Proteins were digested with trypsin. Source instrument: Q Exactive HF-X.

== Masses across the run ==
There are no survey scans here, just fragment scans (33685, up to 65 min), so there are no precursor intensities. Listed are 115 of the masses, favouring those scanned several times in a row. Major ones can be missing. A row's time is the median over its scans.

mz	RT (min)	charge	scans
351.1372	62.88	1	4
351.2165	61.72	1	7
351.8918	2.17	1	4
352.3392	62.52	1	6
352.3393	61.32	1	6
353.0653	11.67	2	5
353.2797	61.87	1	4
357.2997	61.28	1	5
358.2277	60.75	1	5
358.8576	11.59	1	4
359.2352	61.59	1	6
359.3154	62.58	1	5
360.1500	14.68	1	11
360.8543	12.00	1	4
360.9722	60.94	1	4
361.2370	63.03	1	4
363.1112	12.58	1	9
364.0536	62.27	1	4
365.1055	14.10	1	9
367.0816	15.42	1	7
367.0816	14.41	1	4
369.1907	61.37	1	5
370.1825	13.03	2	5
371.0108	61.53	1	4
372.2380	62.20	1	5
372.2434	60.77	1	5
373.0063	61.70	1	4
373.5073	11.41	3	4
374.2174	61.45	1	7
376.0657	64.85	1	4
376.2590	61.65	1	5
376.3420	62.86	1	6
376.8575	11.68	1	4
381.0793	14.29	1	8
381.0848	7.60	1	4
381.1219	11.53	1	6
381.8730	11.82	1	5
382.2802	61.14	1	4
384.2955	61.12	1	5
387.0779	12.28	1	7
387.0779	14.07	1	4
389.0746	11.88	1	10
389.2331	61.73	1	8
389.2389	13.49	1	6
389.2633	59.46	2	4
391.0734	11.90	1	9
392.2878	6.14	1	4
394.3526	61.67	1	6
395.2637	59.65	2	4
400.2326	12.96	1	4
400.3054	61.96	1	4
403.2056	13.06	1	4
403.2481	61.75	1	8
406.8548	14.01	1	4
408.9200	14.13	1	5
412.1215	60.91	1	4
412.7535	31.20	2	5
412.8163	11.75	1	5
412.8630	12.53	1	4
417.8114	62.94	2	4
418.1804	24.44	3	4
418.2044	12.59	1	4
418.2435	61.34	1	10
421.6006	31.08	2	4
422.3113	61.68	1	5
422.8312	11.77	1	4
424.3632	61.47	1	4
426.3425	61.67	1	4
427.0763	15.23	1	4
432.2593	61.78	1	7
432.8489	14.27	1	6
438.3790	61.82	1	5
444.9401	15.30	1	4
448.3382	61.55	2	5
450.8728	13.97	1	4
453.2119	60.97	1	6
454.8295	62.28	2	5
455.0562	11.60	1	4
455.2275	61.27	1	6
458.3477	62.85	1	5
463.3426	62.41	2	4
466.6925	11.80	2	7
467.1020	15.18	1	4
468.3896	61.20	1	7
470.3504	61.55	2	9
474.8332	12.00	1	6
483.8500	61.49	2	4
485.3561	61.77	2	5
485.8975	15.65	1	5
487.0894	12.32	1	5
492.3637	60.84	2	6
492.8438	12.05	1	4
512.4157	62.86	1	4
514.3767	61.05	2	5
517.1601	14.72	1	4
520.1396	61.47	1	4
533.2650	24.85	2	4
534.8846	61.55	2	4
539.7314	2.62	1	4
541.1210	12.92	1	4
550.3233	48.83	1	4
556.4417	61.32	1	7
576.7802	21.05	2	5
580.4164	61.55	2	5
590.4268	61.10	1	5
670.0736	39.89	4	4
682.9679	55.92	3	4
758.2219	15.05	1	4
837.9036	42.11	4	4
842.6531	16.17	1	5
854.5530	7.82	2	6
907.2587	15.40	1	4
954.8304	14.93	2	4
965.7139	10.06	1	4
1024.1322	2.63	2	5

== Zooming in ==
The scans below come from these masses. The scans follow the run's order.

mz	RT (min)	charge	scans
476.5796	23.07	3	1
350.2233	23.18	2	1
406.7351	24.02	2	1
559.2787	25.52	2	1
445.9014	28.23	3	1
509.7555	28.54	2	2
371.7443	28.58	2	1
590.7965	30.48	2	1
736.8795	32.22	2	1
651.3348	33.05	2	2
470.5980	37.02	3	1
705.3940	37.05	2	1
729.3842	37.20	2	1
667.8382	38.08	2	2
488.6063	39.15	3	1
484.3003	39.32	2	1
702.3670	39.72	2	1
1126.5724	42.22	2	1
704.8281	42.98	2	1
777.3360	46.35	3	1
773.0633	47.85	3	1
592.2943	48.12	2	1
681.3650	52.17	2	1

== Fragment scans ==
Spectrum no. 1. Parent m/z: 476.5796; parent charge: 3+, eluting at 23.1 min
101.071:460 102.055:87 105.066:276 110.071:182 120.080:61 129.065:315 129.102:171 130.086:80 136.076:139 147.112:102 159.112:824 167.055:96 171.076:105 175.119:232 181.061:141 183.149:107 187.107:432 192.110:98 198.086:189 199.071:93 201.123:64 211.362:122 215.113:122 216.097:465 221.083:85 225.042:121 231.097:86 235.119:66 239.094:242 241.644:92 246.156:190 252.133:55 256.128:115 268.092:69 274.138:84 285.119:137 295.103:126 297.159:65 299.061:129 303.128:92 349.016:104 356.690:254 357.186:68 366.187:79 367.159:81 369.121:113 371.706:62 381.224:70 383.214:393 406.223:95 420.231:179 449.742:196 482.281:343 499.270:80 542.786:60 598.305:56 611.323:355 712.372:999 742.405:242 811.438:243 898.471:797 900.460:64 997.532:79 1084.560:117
Possible identities:
  GASQSVSVTEVHAR - near certain
Labelled peaks: 101.071 [a2], 102.055 [imm E], 110.071 [imm H], 129.065 [b2], 159.112 [internal SV-CO], 175.119 [y1], 187.107 [internal SV], 192.110 [y3^2], 198.086 [b3-H2O], 201.123 [internal VT], 216.097 [b3], 231.097 [internal TE], 241.644 [y4^2], 246.156 [y2], 256.128 [internal SVS-H2O], 274.138 [internal SVS], 285.119 [internal SQS-H2O], 297.159 [y5-H2O^2], 303.128 [internal SQS], 356.690 [y6^2], 366.187 [y3-NH3], 383.214 [y3], 406.223 [y7^2], 449.742 [y8^2], 482.281 [y4], 499.270 [y9^2], 542.786 [y10^2], 598.305 [y11-NH3^2], 611.323 [y5], 712.372 [y6], 811.438 [y7], 898.471 [y8], 997.532 [y9], 1084.560 [y10]

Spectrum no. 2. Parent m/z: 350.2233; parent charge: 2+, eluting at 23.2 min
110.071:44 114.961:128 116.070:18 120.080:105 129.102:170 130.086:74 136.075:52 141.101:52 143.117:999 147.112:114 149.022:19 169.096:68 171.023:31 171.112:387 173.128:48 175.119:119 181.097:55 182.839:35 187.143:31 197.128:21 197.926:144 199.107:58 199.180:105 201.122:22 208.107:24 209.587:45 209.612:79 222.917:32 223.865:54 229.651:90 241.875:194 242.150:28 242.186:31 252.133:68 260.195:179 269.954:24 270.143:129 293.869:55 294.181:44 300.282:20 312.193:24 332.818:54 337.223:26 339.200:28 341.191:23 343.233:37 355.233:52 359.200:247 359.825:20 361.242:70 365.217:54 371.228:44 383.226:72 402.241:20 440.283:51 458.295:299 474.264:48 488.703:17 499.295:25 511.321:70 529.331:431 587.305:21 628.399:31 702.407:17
Possible identities:
  AVAPTLK - near certain
Labelled peaks: 129.102 [y1-H2O], 130.086 [y1-NH3], 141.101 [internal AP-CO], 143.117 [a2], 147.112 [y1], 169.096 [internal AP], 171.112 [b2], 181.097 [internal PT-H2O], 199.107 [internal PT], 229.651 [y4^2], 242.150 [b3], 242.186 [y2-H2O], 252.133 [internal APT-H2O], 260.195 [y2], 270.143 [internal APT], 294.181 [internal PTL-H2O], 312.193 [internal PTL], 339.200 [b4], 343.233 [y3-H2O], 361.242 [y3], 383.226 [internal APTL], 440.283 [y4-H2O], 458.295 [y4], 511.321 [y5-H2O], 529.331 [y5], 628.399 [y6]

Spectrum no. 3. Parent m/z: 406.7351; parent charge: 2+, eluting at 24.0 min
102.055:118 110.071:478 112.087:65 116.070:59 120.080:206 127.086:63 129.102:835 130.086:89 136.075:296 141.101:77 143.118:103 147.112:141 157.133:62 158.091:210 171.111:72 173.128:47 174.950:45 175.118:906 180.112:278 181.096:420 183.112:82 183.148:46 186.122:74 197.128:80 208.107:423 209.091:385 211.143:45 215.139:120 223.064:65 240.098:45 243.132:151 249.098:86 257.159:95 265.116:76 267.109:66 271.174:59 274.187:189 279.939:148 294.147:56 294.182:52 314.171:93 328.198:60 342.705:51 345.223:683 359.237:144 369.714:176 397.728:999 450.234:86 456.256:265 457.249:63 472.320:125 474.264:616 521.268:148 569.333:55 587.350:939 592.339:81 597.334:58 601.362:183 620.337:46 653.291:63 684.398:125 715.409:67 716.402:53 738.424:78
Possible identities:
  QPLEAVR - near certain
Labelled peaks: 102.055 [imm E], 112.087 [imm R-NH3], 143.118 [internal AV-CO], 158.091 [y1-NH3], 171.111 [internal AV], 175.118 [y1], 183.148 [internal PL-CO], 208.107 [b2-H2O], 209.091 [b2-NH3], 211.143 [internal PL], 215.139 [internal LE-CO], 243.132 [internal LE], 257.159 [y2-NH3], 274.187 [y2], 294.182 [y5^2], 314.171 [internal LEA], 328.198 [y3-NH3], 342.705 [y6^2], 345.223 [y3], 397.728 [p-H2O^2], 450.234 [b4-H2O], 456.256 [y4-H2O], 474.264 [y4], 521.268 [b5-H2O], 569.333 [y5-H2O], 587.350 [y5], 620.337 [b6-H2O], 684.398 [y6]

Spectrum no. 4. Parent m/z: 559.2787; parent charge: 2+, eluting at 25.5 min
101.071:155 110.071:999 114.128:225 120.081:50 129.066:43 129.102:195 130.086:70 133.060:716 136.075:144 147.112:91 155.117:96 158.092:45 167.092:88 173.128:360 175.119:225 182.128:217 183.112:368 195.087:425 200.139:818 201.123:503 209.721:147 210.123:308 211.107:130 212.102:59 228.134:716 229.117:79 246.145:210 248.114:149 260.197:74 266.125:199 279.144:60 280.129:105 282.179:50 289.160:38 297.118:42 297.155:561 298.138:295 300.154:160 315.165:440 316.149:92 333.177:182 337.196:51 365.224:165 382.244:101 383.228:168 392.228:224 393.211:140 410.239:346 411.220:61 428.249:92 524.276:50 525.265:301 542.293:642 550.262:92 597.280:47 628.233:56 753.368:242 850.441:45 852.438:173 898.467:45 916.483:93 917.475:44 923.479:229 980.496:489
Possible identities:
  HGAVGVMQYR - very likely
Labelled peaks: 101.071 [imm Q], 110.071 [imm H], 136.075 [imm Y], 158.092 [y1-NH3], 167.092 [a2], 175.119 [y1], 195.087 [b2], 228.134 [internal GAV], 248.114 [b3-H2O], 266.125 [b3], 597.280 [y4], 753.368 [y6], 852.438 [y7], 923.479 [y8], 980.496 [y9]

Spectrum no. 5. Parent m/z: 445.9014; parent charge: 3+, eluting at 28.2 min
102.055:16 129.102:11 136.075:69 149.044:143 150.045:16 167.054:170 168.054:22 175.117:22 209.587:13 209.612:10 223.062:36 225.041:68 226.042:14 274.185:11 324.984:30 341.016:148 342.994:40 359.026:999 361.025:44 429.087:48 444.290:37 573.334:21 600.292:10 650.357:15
Possible identities:
  KVDQEYEGIVR - very likely
Labelled peaks: 102.055 [imm E], 136.075 [imm Y], 175.117 [y1], 274.185 [y2], 444.290 [y4], 573.334 [y5], 600.292 [b5]

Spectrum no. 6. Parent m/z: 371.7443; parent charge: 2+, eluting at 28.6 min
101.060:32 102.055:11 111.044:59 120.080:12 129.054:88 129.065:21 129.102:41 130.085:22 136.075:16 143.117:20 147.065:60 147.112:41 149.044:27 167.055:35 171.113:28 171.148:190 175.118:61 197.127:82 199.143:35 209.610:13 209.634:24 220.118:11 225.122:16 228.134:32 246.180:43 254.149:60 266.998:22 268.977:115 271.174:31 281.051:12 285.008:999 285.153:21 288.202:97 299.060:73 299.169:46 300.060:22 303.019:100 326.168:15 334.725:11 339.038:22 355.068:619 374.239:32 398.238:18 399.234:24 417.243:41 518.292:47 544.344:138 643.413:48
Possible identities:
  VVGIGAVK - near certain
Labelled peaks: 129.102 [y1-H2O], 130.085 [y1-NH3], 147.112 [y1], 171.148 [a2], 199.143 [b2], 246.180 [y2], 374.239 [y4], 544.344 [y6], 643.413 [y7]

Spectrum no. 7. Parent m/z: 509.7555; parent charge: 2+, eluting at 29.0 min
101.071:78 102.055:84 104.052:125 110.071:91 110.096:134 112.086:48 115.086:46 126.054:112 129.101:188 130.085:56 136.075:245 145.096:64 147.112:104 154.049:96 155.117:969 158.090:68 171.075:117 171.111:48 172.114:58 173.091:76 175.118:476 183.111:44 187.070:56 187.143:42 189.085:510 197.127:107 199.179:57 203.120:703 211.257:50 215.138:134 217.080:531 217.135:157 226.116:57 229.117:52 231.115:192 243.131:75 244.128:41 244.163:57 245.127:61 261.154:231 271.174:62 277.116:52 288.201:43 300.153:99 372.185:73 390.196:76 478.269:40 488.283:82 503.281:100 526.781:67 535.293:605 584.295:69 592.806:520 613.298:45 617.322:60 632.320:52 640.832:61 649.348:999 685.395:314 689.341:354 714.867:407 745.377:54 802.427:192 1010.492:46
Possible identities:
  SEIGELENK - near certain
Labelled peaks: 102.055 [imm E], 129.101 [y1-H2O], 130.085 [y1-NH3], 147.112 [y1], 189.085 [a2], 217.080 [b2], 244.128 [y2-NH3], 261.154 [y2], 300.153 [internal EIG], 372.185 [y3-H2O], 390.196 [y3], 503.281 [y4], 632.320 [y5], 689.341 [y6], 802.427 [y7]

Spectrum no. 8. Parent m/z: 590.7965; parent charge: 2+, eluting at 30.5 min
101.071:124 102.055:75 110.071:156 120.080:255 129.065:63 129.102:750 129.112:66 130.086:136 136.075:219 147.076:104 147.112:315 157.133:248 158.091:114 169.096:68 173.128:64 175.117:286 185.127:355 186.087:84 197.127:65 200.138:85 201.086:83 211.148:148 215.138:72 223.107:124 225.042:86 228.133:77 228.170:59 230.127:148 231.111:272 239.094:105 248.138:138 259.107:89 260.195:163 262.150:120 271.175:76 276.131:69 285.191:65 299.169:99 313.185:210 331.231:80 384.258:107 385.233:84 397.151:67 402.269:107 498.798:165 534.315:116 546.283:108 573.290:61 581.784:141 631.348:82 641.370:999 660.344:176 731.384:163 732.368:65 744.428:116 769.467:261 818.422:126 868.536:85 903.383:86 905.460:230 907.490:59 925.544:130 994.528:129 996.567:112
Possible identities:
  QFSSAEEAALK - near certain
Labelled peaks: 101.071 [a1], 102.055 [imm E], 120.080 [imm F], 129.102 [y1-H2O], 130.086 [y1-NH3], 147.112 [y1], 248.138 [a2], 259.107 [b2-NH3], 260.195 [y2], 276.131 [b2], 331.231 [y3], 384.258 [y4-H2O], 402.269 [y4], 581.784 [p-H2O^2], 660.344 [y6], 731.384 [y7], 818.422 [y8], 903.383 [b9-H2O], 905.460 [y9]

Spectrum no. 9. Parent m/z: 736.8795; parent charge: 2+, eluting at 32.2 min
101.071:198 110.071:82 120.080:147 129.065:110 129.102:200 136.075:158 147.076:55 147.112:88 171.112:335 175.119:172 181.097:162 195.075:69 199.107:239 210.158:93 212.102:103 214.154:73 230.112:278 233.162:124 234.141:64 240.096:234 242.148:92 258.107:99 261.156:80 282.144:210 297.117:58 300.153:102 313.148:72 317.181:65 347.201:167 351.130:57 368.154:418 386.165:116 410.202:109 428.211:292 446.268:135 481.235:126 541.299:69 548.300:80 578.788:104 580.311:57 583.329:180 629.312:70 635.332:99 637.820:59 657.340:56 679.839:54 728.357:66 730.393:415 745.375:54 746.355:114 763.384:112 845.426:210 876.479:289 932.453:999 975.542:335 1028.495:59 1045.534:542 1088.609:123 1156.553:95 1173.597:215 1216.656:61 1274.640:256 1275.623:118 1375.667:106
Possible identities:
  PTTQISDFHVATR - near certain
Labelled peaks: 101.071 [imm Q], 110.071 [imm H], 120.080 [imm F], 171.112 [a2], 175.119 [y1], 181.097 [b2-H2O], 199.107 [b2], 212.102 [internal TQ-H2O], 214.154 [internal QI-CO], 230.112 [internal TQ], 242.148 [internal QI], 282.144 [b3-H2O], 300.153 [b3], 347.201 [y3], 410.202 [b4-H2O], 428.211 [b4], 446.268 [y4], 541.299 [b5], 578.788 [y10-NH3^2], 583.329 [y5], 629.312 [y11-NH3^2], 637.820 [y11^2], 679.839 [y12-NH3^2], 728.357 [p-NH3^2], 730.393 [y6], 845.426 [y7], 932.453 [y8], 1045.534 [y9], 1173.597 [y10], 1274.640 [y11]

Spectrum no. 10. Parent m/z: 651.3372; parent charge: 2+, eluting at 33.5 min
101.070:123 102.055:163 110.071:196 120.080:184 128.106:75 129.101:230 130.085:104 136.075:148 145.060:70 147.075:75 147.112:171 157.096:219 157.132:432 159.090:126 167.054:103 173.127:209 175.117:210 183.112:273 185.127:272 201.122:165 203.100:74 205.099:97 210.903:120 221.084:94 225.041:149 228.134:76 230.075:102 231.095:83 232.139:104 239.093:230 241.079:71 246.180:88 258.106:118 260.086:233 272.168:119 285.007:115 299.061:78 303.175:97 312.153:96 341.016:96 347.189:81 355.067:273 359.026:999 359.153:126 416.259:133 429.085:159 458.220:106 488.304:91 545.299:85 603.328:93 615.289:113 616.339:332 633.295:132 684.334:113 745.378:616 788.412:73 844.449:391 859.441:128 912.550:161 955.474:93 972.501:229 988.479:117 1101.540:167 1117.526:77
Possible identities:
  VTEQVEAELAGR - near certain
Labelled peaks: 101.070 [imm Q], 102.055 [imm E], 173.127 [a2], 175.117 [y1], 183.112 [b2-H2O], 201.122 [b2], 232.139 [y2], 303.175 [y3], 312.153 [b3-H2O], 359.153 [internal TEQ], 416.259 [y4], 458.220 [b4], 545.299 [y5], 616.339 [y6], 745.378 [y7], 844.449 [y8], 955.474 [y9-NH3], 972.501 [y9], 1101.540 [y10]

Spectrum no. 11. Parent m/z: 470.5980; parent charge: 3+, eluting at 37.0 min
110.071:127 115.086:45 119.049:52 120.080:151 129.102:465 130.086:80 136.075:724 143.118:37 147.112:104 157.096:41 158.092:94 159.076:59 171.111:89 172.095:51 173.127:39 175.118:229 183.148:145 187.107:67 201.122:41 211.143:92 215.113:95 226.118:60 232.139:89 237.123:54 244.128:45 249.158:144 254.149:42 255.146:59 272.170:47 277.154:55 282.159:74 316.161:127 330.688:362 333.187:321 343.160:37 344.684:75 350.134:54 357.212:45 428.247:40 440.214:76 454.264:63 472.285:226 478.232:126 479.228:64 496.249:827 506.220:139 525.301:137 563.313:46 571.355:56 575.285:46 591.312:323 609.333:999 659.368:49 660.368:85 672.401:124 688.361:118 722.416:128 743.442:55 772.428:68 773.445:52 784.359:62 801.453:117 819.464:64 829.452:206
Possible identities:
  LKDAYPILYTGR - near certain
Labelled peaks: 136.075 [imm Y], 158.092 [y1-NH3], 159.076 [internal TG], 175.118 [y1], 183.148 [internal PI-CO], 211.143 [internal PI], 215.113 [y2-NH3], 232.139 [y2], 244.128 [internal KD], 249.158 [internal LY-CO], 277.154 [internal LY], 316.161 [y3-NH3], 333.187 [y3], 344.684 [b6^2], 350.134 [internal DAY], 357.212 [b3], 428.247 [b4], 496.249 [y4], 563.313 [a5], 591.312 [b5], 609.333 [y5], 660.368 [a6], 688.361 [b6], 722.416 [y6], 801.453 [b7], 819.464 [y7]

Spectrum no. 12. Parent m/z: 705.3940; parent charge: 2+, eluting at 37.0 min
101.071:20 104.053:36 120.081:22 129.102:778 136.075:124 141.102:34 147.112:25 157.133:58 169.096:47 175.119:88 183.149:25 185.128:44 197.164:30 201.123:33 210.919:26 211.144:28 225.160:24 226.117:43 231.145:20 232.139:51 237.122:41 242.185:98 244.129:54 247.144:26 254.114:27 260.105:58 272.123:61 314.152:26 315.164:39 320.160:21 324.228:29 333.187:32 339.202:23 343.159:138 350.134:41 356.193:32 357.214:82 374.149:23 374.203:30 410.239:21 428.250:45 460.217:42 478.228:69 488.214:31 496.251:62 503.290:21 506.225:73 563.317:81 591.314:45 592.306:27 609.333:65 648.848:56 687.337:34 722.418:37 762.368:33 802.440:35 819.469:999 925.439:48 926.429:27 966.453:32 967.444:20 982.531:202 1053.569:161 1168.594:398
Same neutral mass as scan 11, in a different charge state and at about the same time. Shared peaks include that scan's b5, y1, y2, y3, y4, y5, y6 and y7.
Possible identities:
  LKDAYPILYTGR - near certain
Labelled peaks: 136.075 [imm Y], 175.119 [y1], 183.149 [internal PI-CO], 211.144 [internal PI], 225.160 [b2-NH3], 232.139 [y2], 242.185 [b2], 244.129 [internal KD], 315.164 [internal KDA], 324.228 [internal PIL], 333.187 [y3], 339.202 [b3-H2O], 350.134 [internal DAY], 357.214 [b3], 374.203 [internal YPI], 410.239 [y7^2], 428.250 [b4], 478.228 [internal KDAY], 496.251 [y4], 563.317 [a5], 591.314 [b5], 592.306 [y5-NH3], 609.333 [y5], 648.848 [y11^2], 722.418 [y6], 802.440 [y7-NH3], 819.469 [y7], 982.531 [y8], 1053.569 [y9], 1168.594 [y10]

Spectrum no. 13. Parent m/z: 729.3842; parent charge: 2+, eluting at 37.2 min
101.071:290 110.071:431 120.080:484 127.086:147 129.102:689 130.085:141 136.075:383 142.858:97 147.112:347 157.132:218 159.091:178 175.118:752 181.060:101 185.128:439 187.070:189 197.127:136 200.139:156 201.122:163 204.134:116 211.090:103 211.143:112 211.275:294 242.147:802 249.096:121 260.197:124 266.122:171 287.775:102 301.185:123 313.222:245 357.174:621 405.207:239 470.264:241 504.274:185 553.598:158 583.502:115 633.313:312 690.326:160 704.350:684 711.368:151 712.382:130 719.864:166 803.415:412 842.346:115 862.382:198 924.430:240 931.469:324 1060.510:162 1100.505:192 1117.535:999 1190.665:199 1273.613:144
Possible identities:
  LAGVGEQVAEVTER - near certain
Labelled peaks: 101.071 [imm Q], 157.132 [a2], 175.118 [y1], 185.128 [b2], 187.070 [internal GE], 201.122 [internal VT], 242.147 [b3], 357.174 [internal EQV], 405.207 [y3], 504.274 [y4], 633.313 [y5], 704.350 [y6], 803.415 [y7], 931.469 [y8], 1060.510 [y9], 1100.505 [y10-NH3], 1117.535 [y10], 1273.613 [y12]

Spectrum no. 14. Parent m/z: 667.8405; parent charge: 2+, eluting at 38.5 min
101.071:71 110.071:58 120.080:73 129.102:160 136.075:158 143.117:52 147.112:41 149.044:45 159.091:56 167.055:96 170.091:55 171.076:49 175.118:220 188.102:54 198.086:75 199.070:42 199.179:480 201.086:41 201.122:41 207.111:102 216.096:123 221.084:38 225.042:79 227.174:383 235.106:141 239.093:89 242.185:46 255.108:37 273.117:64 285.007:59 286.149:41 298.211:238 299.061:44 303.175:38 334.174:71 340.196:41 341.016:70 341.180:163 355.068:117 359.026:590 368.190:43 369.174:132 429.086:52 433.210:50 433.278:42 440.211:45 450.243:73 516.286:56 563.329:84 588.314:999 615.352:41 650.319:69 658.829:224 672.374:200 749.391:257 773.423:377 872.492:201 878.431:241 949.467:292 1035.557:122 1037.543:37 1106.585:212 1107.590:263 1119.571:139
Possible identities:
  QSGLAEGEIFQR - near certain
Labelled peaks: 101.071 [a1], 120.080 [imm F], 175.118 [y1], 188.102 [a2], 198.086 [b2-H2O], 199.070 [b2-NH3], 216.096 [b2], 255.108 [b3-H2O], 273.117 [b3], 286.149 [y2-NH3], 303.175 [y2], 368.190 [b4-H2O], 369.174 [b4-NH3], 440.211 [b5-NH3], 450.243 [y3], 563.329 [y4], 658.829 [p-H2O^2], 749.391 [y6], 878.431 [y7], 949.467 [y8], 1119.571 [y10]

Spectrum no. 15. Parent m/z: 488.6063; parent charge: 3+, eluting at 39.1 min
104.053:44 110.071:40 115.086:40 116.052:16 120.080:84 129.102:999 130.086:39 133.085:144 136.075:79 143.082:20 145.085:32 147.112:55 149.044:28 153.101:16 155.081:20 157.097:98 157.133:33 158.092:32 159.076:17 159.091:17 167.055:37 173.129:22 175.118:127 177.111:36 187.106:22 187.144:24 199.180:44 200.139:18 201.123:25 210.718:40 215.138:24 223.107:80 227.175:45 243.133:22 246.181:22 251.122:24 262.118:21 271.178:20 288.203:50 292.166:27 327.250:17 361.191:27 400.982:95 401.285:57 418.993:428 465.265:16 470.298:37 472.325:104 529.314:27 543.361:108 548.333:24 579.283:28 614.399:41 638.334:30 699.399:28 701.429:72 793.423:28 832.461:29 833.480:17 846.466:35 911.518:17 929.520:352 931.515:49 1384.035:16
Possible identities:
  GVSYKPMSAAALLR - near certain
Labelled peaks: 104.053 [imm M], 115.086 [internal AA-CO], 129.102 [a2], 136.075 [imm Y], 143.082 [internal AA], 157.097 [b2], 158.092 [y1-NH3], 159.076 [internal SA], 175.118 [y1], 187.106 [internal VS], 199.180 [internal LL-CO], 227.175 [internal LL], 271.178 [y2-NH3], 288.203 [y2], 292.166 [internal YK], 401.285 [y3], 465.265 [y9^2], 472.325 [y4], 529.314 [y10^2], 543.361 [y5], 614.399 [y6], 701.429 [y7], 832.461 [y8], 911.518 [y9-H2O], 929.520 [y9]

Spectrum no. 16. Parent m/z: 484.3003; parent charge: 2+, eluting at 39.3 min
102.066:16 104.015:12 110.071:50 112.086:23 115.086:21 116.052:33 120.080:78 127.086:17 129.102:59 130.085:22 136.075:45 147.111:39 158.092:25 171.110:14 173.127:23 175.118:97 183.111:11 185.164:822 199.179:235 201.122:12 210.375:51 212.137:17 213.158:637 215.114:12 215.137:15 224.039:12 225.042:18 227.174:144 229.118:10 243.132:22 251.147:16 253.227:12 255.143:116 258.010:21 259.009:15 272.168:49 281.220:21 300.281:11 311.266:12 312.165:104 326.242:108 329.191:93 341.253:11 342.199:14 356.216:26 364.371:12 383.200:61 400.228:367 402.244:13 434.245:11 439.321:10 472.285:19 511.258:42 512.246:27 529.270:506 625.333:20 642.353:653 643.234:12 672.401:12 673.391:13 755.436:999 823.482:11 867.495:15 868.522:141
Possible identities:
  VLLLEAGPR - near certain
Labelled peaks: 112.086 [imm R-NH3], 158.092 [y1-NH3], 175.118 [y1], 185.164 [a2], 199.179 [internal LL-CO], 213.158 [b2], 215.137 [internal LE-CO], 227.174 [internal LL], 243.132 [internal LE], 255.143 [y2-NH3], 272.168 [y2], 312.165 [y3-NH3], 326.242 [b3], 329.191 [y3], 356.216 [internal LLE], 383.200 [y4-NH3], 400.228 [y4], 439.321 [b4], 511.258 [y5-H2O], 512.246 [y5-NH3], 529.270 [y5], 625.333 [y6-NH3], 642.353 [y6], 755.436 [y7], 868.522 [y8]

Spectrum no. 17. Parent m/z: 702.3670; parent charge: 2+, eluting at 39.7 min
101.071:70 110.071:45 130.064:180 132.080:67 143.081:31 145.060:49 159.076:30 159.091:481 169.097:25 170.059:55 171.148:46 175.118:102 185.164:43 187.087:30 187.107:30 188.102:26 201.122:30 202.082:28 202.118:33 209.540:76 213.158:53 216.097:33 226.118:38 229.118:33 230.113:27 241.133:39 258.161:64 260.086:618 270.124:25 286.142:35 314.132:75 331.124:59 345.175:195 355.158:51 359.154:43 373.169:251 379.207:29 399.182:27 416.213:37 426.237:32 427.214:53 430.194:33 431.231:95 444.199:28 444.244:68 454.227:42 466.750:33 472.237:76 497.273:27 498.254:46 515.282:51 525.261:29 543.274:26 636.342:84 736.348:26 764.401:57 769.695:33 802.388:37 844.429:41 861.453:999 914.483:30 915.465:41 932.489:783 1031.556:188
Possible identities:
  SGDLVAPQGSIGFR - near certain
Labelled peaks: 101.071 [imm Q], 145.060 [b2], 169.097 [internal AP], 175.118 [y1], 185.164 [internal LV-CO], 201.122 [internal SI], 213.158 [internal LV], 226.118 [internal PQ], 229.118 [internal DL], 260.086 [b3], 345.175 [a4], 355.158 [b4-H2O], 373.169 [b4], 379.207 [y3], 431.231 [y8^2], 444.244 [a5], 454.227 [b5-H2O], 466.750 [y9^2], 472.237 [b5], 515.282 [a6], 525.261 [b6-H2O], 543.274 [b6], 636.342 [y6], 764.401 [y7], 844.429 [y8-NH3], 861.453 [y8], 914.483 [y9-H2O], 915.465 [y9-NH3], 932.489 [y9], 1031.556 [y10]

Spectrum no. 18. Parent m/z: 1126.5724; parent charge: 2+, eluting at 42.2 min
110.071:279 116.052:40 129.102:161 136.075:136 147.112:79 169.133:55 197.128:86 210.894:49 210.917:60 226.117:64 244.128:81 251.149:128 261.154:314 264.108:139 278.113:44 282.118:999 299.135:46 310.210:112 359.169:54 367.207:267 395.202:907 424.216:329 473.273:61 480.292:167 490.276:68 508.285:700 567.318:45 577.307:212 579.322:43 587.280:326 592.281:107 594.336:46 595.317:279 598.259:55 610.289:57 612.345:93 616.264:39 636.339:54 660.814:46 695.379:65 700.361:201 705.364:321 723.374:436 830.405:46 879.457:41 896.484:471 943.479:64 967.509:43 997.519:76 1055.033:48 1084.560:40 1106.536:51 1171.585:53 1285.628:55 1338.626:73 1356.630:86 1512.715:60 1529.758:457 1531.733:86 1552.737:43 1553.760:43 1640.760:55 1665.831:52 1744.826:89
Possible identities:
  SGHLLSQPFNSSTPVLYYNK - near certain
Labelled peaks: 110.071 [imm H], 129.102 [y1-H2O], 136.075 [imm Y], 147.112 [y1], 169.133 [internal PV-CO], 197.128 [internal PV], 226.117 [internal QP], 244.128 [y2-NH3], 251.149 [internal HL], 261.154 [y2], 264.108 [b3-H2O], 278.113 [internal YN], 282.118 [b3], 310.210 [internal PVL], 359.169 [internal PFN], 367.207 [a4], 395.202 [b4], 424.216 [y3], 473.273 [internal PVLY], 480.292 [a5], 490.276 [b5-H2O], 508.285 [b5], 567.318 [a6], 577.307 [b6-H2O], 587.280 [y4], 595.317 [b6], 636.339 [internal PVLYY], 695.379 [a7], 700.361 [y5], 705.364 [b7-H2O], 723.374 [b7], 879.457 [y7-NH3], 896.484 [y7], 1084.560 [y9], 1171.585 [y10], 1285.628 [y11], 1338.626 [b13-H2O], 1512.715 [y13-NH3], 1529.758 [y13]

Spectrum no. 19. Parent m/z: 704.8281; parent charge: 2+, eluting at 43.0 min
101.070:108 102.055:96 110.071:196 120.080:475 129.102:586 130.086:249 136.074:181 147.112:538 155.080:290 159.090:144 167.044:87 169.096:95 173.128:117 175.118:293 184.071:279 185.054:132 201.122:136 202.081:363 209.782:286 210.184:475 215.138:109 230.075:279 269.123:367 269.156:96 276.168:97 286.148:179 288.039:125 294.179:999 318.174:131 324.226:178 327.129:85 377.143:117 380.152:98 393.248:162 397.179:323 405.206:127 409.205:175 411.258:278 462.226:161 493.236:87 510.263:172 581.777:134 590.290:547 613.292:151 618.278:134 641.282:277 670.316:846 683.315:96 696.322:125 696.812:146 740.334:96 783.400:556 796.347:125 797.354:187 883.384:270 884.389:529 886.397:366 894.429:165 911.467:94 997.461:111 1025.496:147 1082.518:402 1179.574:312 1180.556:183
Possible identities:
  NDPGNQLGGFDFK - near certain
Labelled peaks: 101.070 [imm Q], 120.080 [imm F], 129.102 [y1-H2O], 130.086 [y1-NH3], 147.112 [y1], 155.080 [internal PG], 202.081 [a2], 230.075 [b2], 269.123 [internal PGN], 276.168 [y2-H2O], 294.179 [y2], 327.129 [b3], 377.143 [internal GGFD], 397.179 [internal PGNQ], 409.205 [y3], 510.263 [internal PGNQL], 581.777 [y11-NH3^2], 590.290 [y11^2], 613.292 [y5], 670.316 [y6], 783.400 [y7], 796.347 [b8], 894.429 [y8-NH3], 911.467 [y8], 1025.496 [y9], 1082.518 [y10], 1179.574 [y11]

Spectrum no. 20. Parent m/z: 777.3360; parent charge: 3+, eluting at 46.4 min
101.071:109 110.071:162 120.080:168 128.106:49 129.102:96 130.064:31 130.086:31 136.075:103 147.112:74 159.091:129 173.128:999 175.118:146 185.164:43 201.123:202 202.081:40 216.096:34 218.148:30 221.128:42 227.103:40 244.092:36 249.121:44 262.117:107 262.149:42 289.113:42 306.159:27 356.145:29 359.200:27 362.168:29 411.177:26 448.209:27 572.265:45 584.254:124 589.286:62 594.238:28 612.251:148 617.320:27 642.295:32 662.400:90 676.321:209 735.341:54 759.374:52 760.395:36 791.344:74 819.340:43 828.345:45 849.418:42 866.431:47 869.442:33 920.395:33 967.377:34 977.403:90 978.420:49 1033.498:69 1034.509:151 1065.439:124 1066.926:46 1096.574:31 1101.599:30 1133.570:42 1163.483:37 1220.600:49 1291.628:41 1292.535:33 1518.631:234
Possible identities:
  TVSNSWHPEEWGEDSPWMR - near certain
Labelled peaks: 110.071 [imm H], 159.091 [imm W], 173.128 [a2], 175.118 [y1], 201.123 [b2], 202.081 [internal SN], 227.103 [internal PE], 289.113 [internal SNS], 306.159 [y2], 356.145 [internal PEE], 411.177 [internal SWH], 572.265 [y4-NH3], 584.254 [b10^2], 589.286 [y4], 676.321 [y5], 791.344 [y6], 819.340 [b14-NH3^2], 828.345 [y13^2], 920.395 [y7], 977.403 [y8], 1065.439 [y17^2], 1163.483 [y9], 1292.535 [y10], 1518.631 [y12]

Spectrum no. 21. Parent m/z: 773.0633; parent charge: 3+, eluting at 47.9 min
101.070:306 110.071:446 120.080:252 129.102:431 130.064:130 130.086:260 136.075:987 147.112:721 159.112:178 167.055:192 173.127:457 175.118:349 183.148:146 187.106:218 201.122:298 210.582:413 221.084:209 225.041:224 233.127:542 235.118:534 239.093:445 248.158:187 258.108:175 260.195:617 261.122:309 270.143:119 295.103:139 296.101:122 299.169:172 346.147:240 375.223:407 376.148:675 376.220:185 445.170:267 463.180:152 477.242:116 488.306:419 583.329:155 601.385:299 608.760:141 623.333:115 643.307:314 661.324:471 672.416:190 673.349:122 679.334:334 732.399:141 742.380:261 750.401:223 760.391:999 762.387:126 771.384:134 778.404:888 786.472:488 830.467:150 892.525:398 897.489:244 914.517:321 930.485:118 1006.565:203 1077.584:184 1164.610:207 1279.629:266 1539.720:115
Possible identities:
  HPEITTVPYDSYQNAILDLK - near certain
Labelled peaks: 101.070 [imm Q], 110.071 [imm H], 129.102 [y1-H2O], 130.086 [y1-NH3], 136.075 [imm Y], 147.112 [y1], 173.127 [internal TV-CO], 201.122 [internal TV], 233.127 [internal PY-CO], 235.118 [b2], 260.195 [y2], 261.122 [internal PY], 299.169 [internal NAI], 346.147 [b3-H2O], 375.223 [y3], 376.148 [internal PYD], 463.180 [internal PYDS], 477.242 [b4], 488.306 [y4], 601.385 [y5], 661.324 [b6-H2O], 672.416 [y6], 679.334 [b6], 760.391 [b7-H2O], 778.404 [b7], 786.472 [y7], 897.489 [y8-NH3], 914.517 [y8], 1077.584 [y9], 1164.610 [y10], 1279.629 [y11]

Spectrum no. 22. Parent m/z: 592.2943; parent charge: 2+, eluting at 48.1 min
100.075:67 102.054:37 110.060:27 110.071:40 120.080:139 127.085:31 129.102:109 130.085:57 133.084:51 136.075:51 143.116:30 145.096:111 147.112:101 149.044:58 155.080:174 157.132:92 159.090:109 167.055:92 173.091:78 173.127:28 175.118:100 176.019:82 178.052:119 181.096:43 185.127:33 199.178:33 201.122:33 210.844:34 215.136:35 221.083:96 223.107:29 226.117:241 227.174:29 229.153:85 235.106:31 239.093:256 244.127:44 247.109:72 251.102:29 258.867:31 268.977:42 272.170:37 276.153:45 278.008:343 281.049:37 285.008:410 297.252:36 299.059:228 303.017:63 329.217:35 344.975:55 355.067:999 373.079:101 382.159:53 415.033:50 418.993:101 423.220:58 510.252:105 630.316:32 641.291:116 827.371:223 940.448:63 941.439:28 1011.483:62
Possible identities:
  ATAIWMSFEK - near certain
Labelled peaks: 102.054 [imm E], 120.080 [imm F], 129.102 [y1-H2O], 130.085 [y1-NH3], 145.096 [a2], 147.112 [y1], 155.080 [b2-H2O], 159.090 [imm W], 173.091 [b2], 226.117 [b3-H2O], 244.127 [b3], 276.153 [y2], 423.220 [y3], 510.252 [y4], 641.291 [y5], 827.371 [y6], 940.448 [y7], 1011.483 [y8]

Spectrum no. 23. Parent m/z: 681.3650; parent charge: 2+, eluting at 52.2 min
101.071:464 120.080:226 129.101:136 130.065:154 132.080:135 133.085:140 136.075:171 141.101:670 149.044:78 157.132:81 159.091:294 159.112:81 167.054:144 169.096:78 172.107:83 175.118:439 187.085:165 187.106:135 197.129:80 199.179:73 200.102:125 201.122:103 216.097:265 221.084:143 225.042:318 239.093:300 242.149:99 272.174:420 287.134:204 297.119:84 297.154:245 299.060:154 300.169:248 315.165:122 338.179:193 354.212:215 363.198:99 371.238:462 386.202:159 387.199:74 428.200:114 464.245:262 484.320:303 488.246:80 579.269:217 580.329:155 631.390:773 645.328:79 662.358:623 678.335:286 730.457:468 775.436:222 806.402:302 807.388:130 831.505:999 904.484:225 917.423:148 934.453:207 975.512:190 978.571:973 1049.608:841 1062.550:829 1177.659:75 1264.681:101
Possible identities:
  LWSAEIPNLYR - near certain
Labelled peaks: 136.075 [imm Y], 159.091 [imm W], 175.118 [y1], 272.174 [a2], 300.169 [b2], 338.179 [y2], 387.199 [b3], 488.246 [internal PNLY], 645.328 [y5-NH3], 662.358 [y5], 775.436 [y6], 904.484 [y7], 975.512 [y8], 1062.550 [y9]

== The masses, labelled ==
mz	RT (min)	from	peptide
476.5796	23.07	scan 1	GASQSVSVTEVHAR
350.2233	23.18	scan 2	AVAPTLK
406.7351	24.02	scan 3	QPLEAVR
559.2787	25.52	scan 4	HGAVGVMQYR
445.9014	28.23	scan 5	KVDQEYEGIVR
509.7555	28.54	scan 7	SEIGELENK
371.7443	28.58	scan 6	VVGIGAVK
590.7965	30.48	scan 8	QFSSAEEAALK
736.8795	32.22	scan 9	PTTQISDFHVATR
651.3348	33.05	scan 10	VTEQVEAELAGR
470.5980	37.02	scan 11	LKDAYPILYTGR
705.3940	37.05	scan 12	LKDAYPILYTGR
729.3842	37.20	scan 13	LAGVGEQVAEVTER
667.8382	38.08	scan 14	QSGLAEGEIFQR
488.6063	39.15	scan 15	GVSYKPMSAAALLR
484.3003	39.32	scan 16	VLLLEAGPR
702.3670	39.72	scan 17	SGDLVAPQGSIGFR
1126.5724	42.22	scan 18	SGHLLSQPFNSSTPVLYYNK
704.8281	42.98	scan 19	NDPGNQLGGFDFK
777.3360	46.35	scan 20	TVSNSWHPEEWGEDSPWMR
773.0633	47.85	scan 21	HPEITTVPYDSYQNAILDLK
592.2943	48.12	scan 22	ATAIWMSFEK
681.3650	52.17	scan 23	LWSAEIPNLYR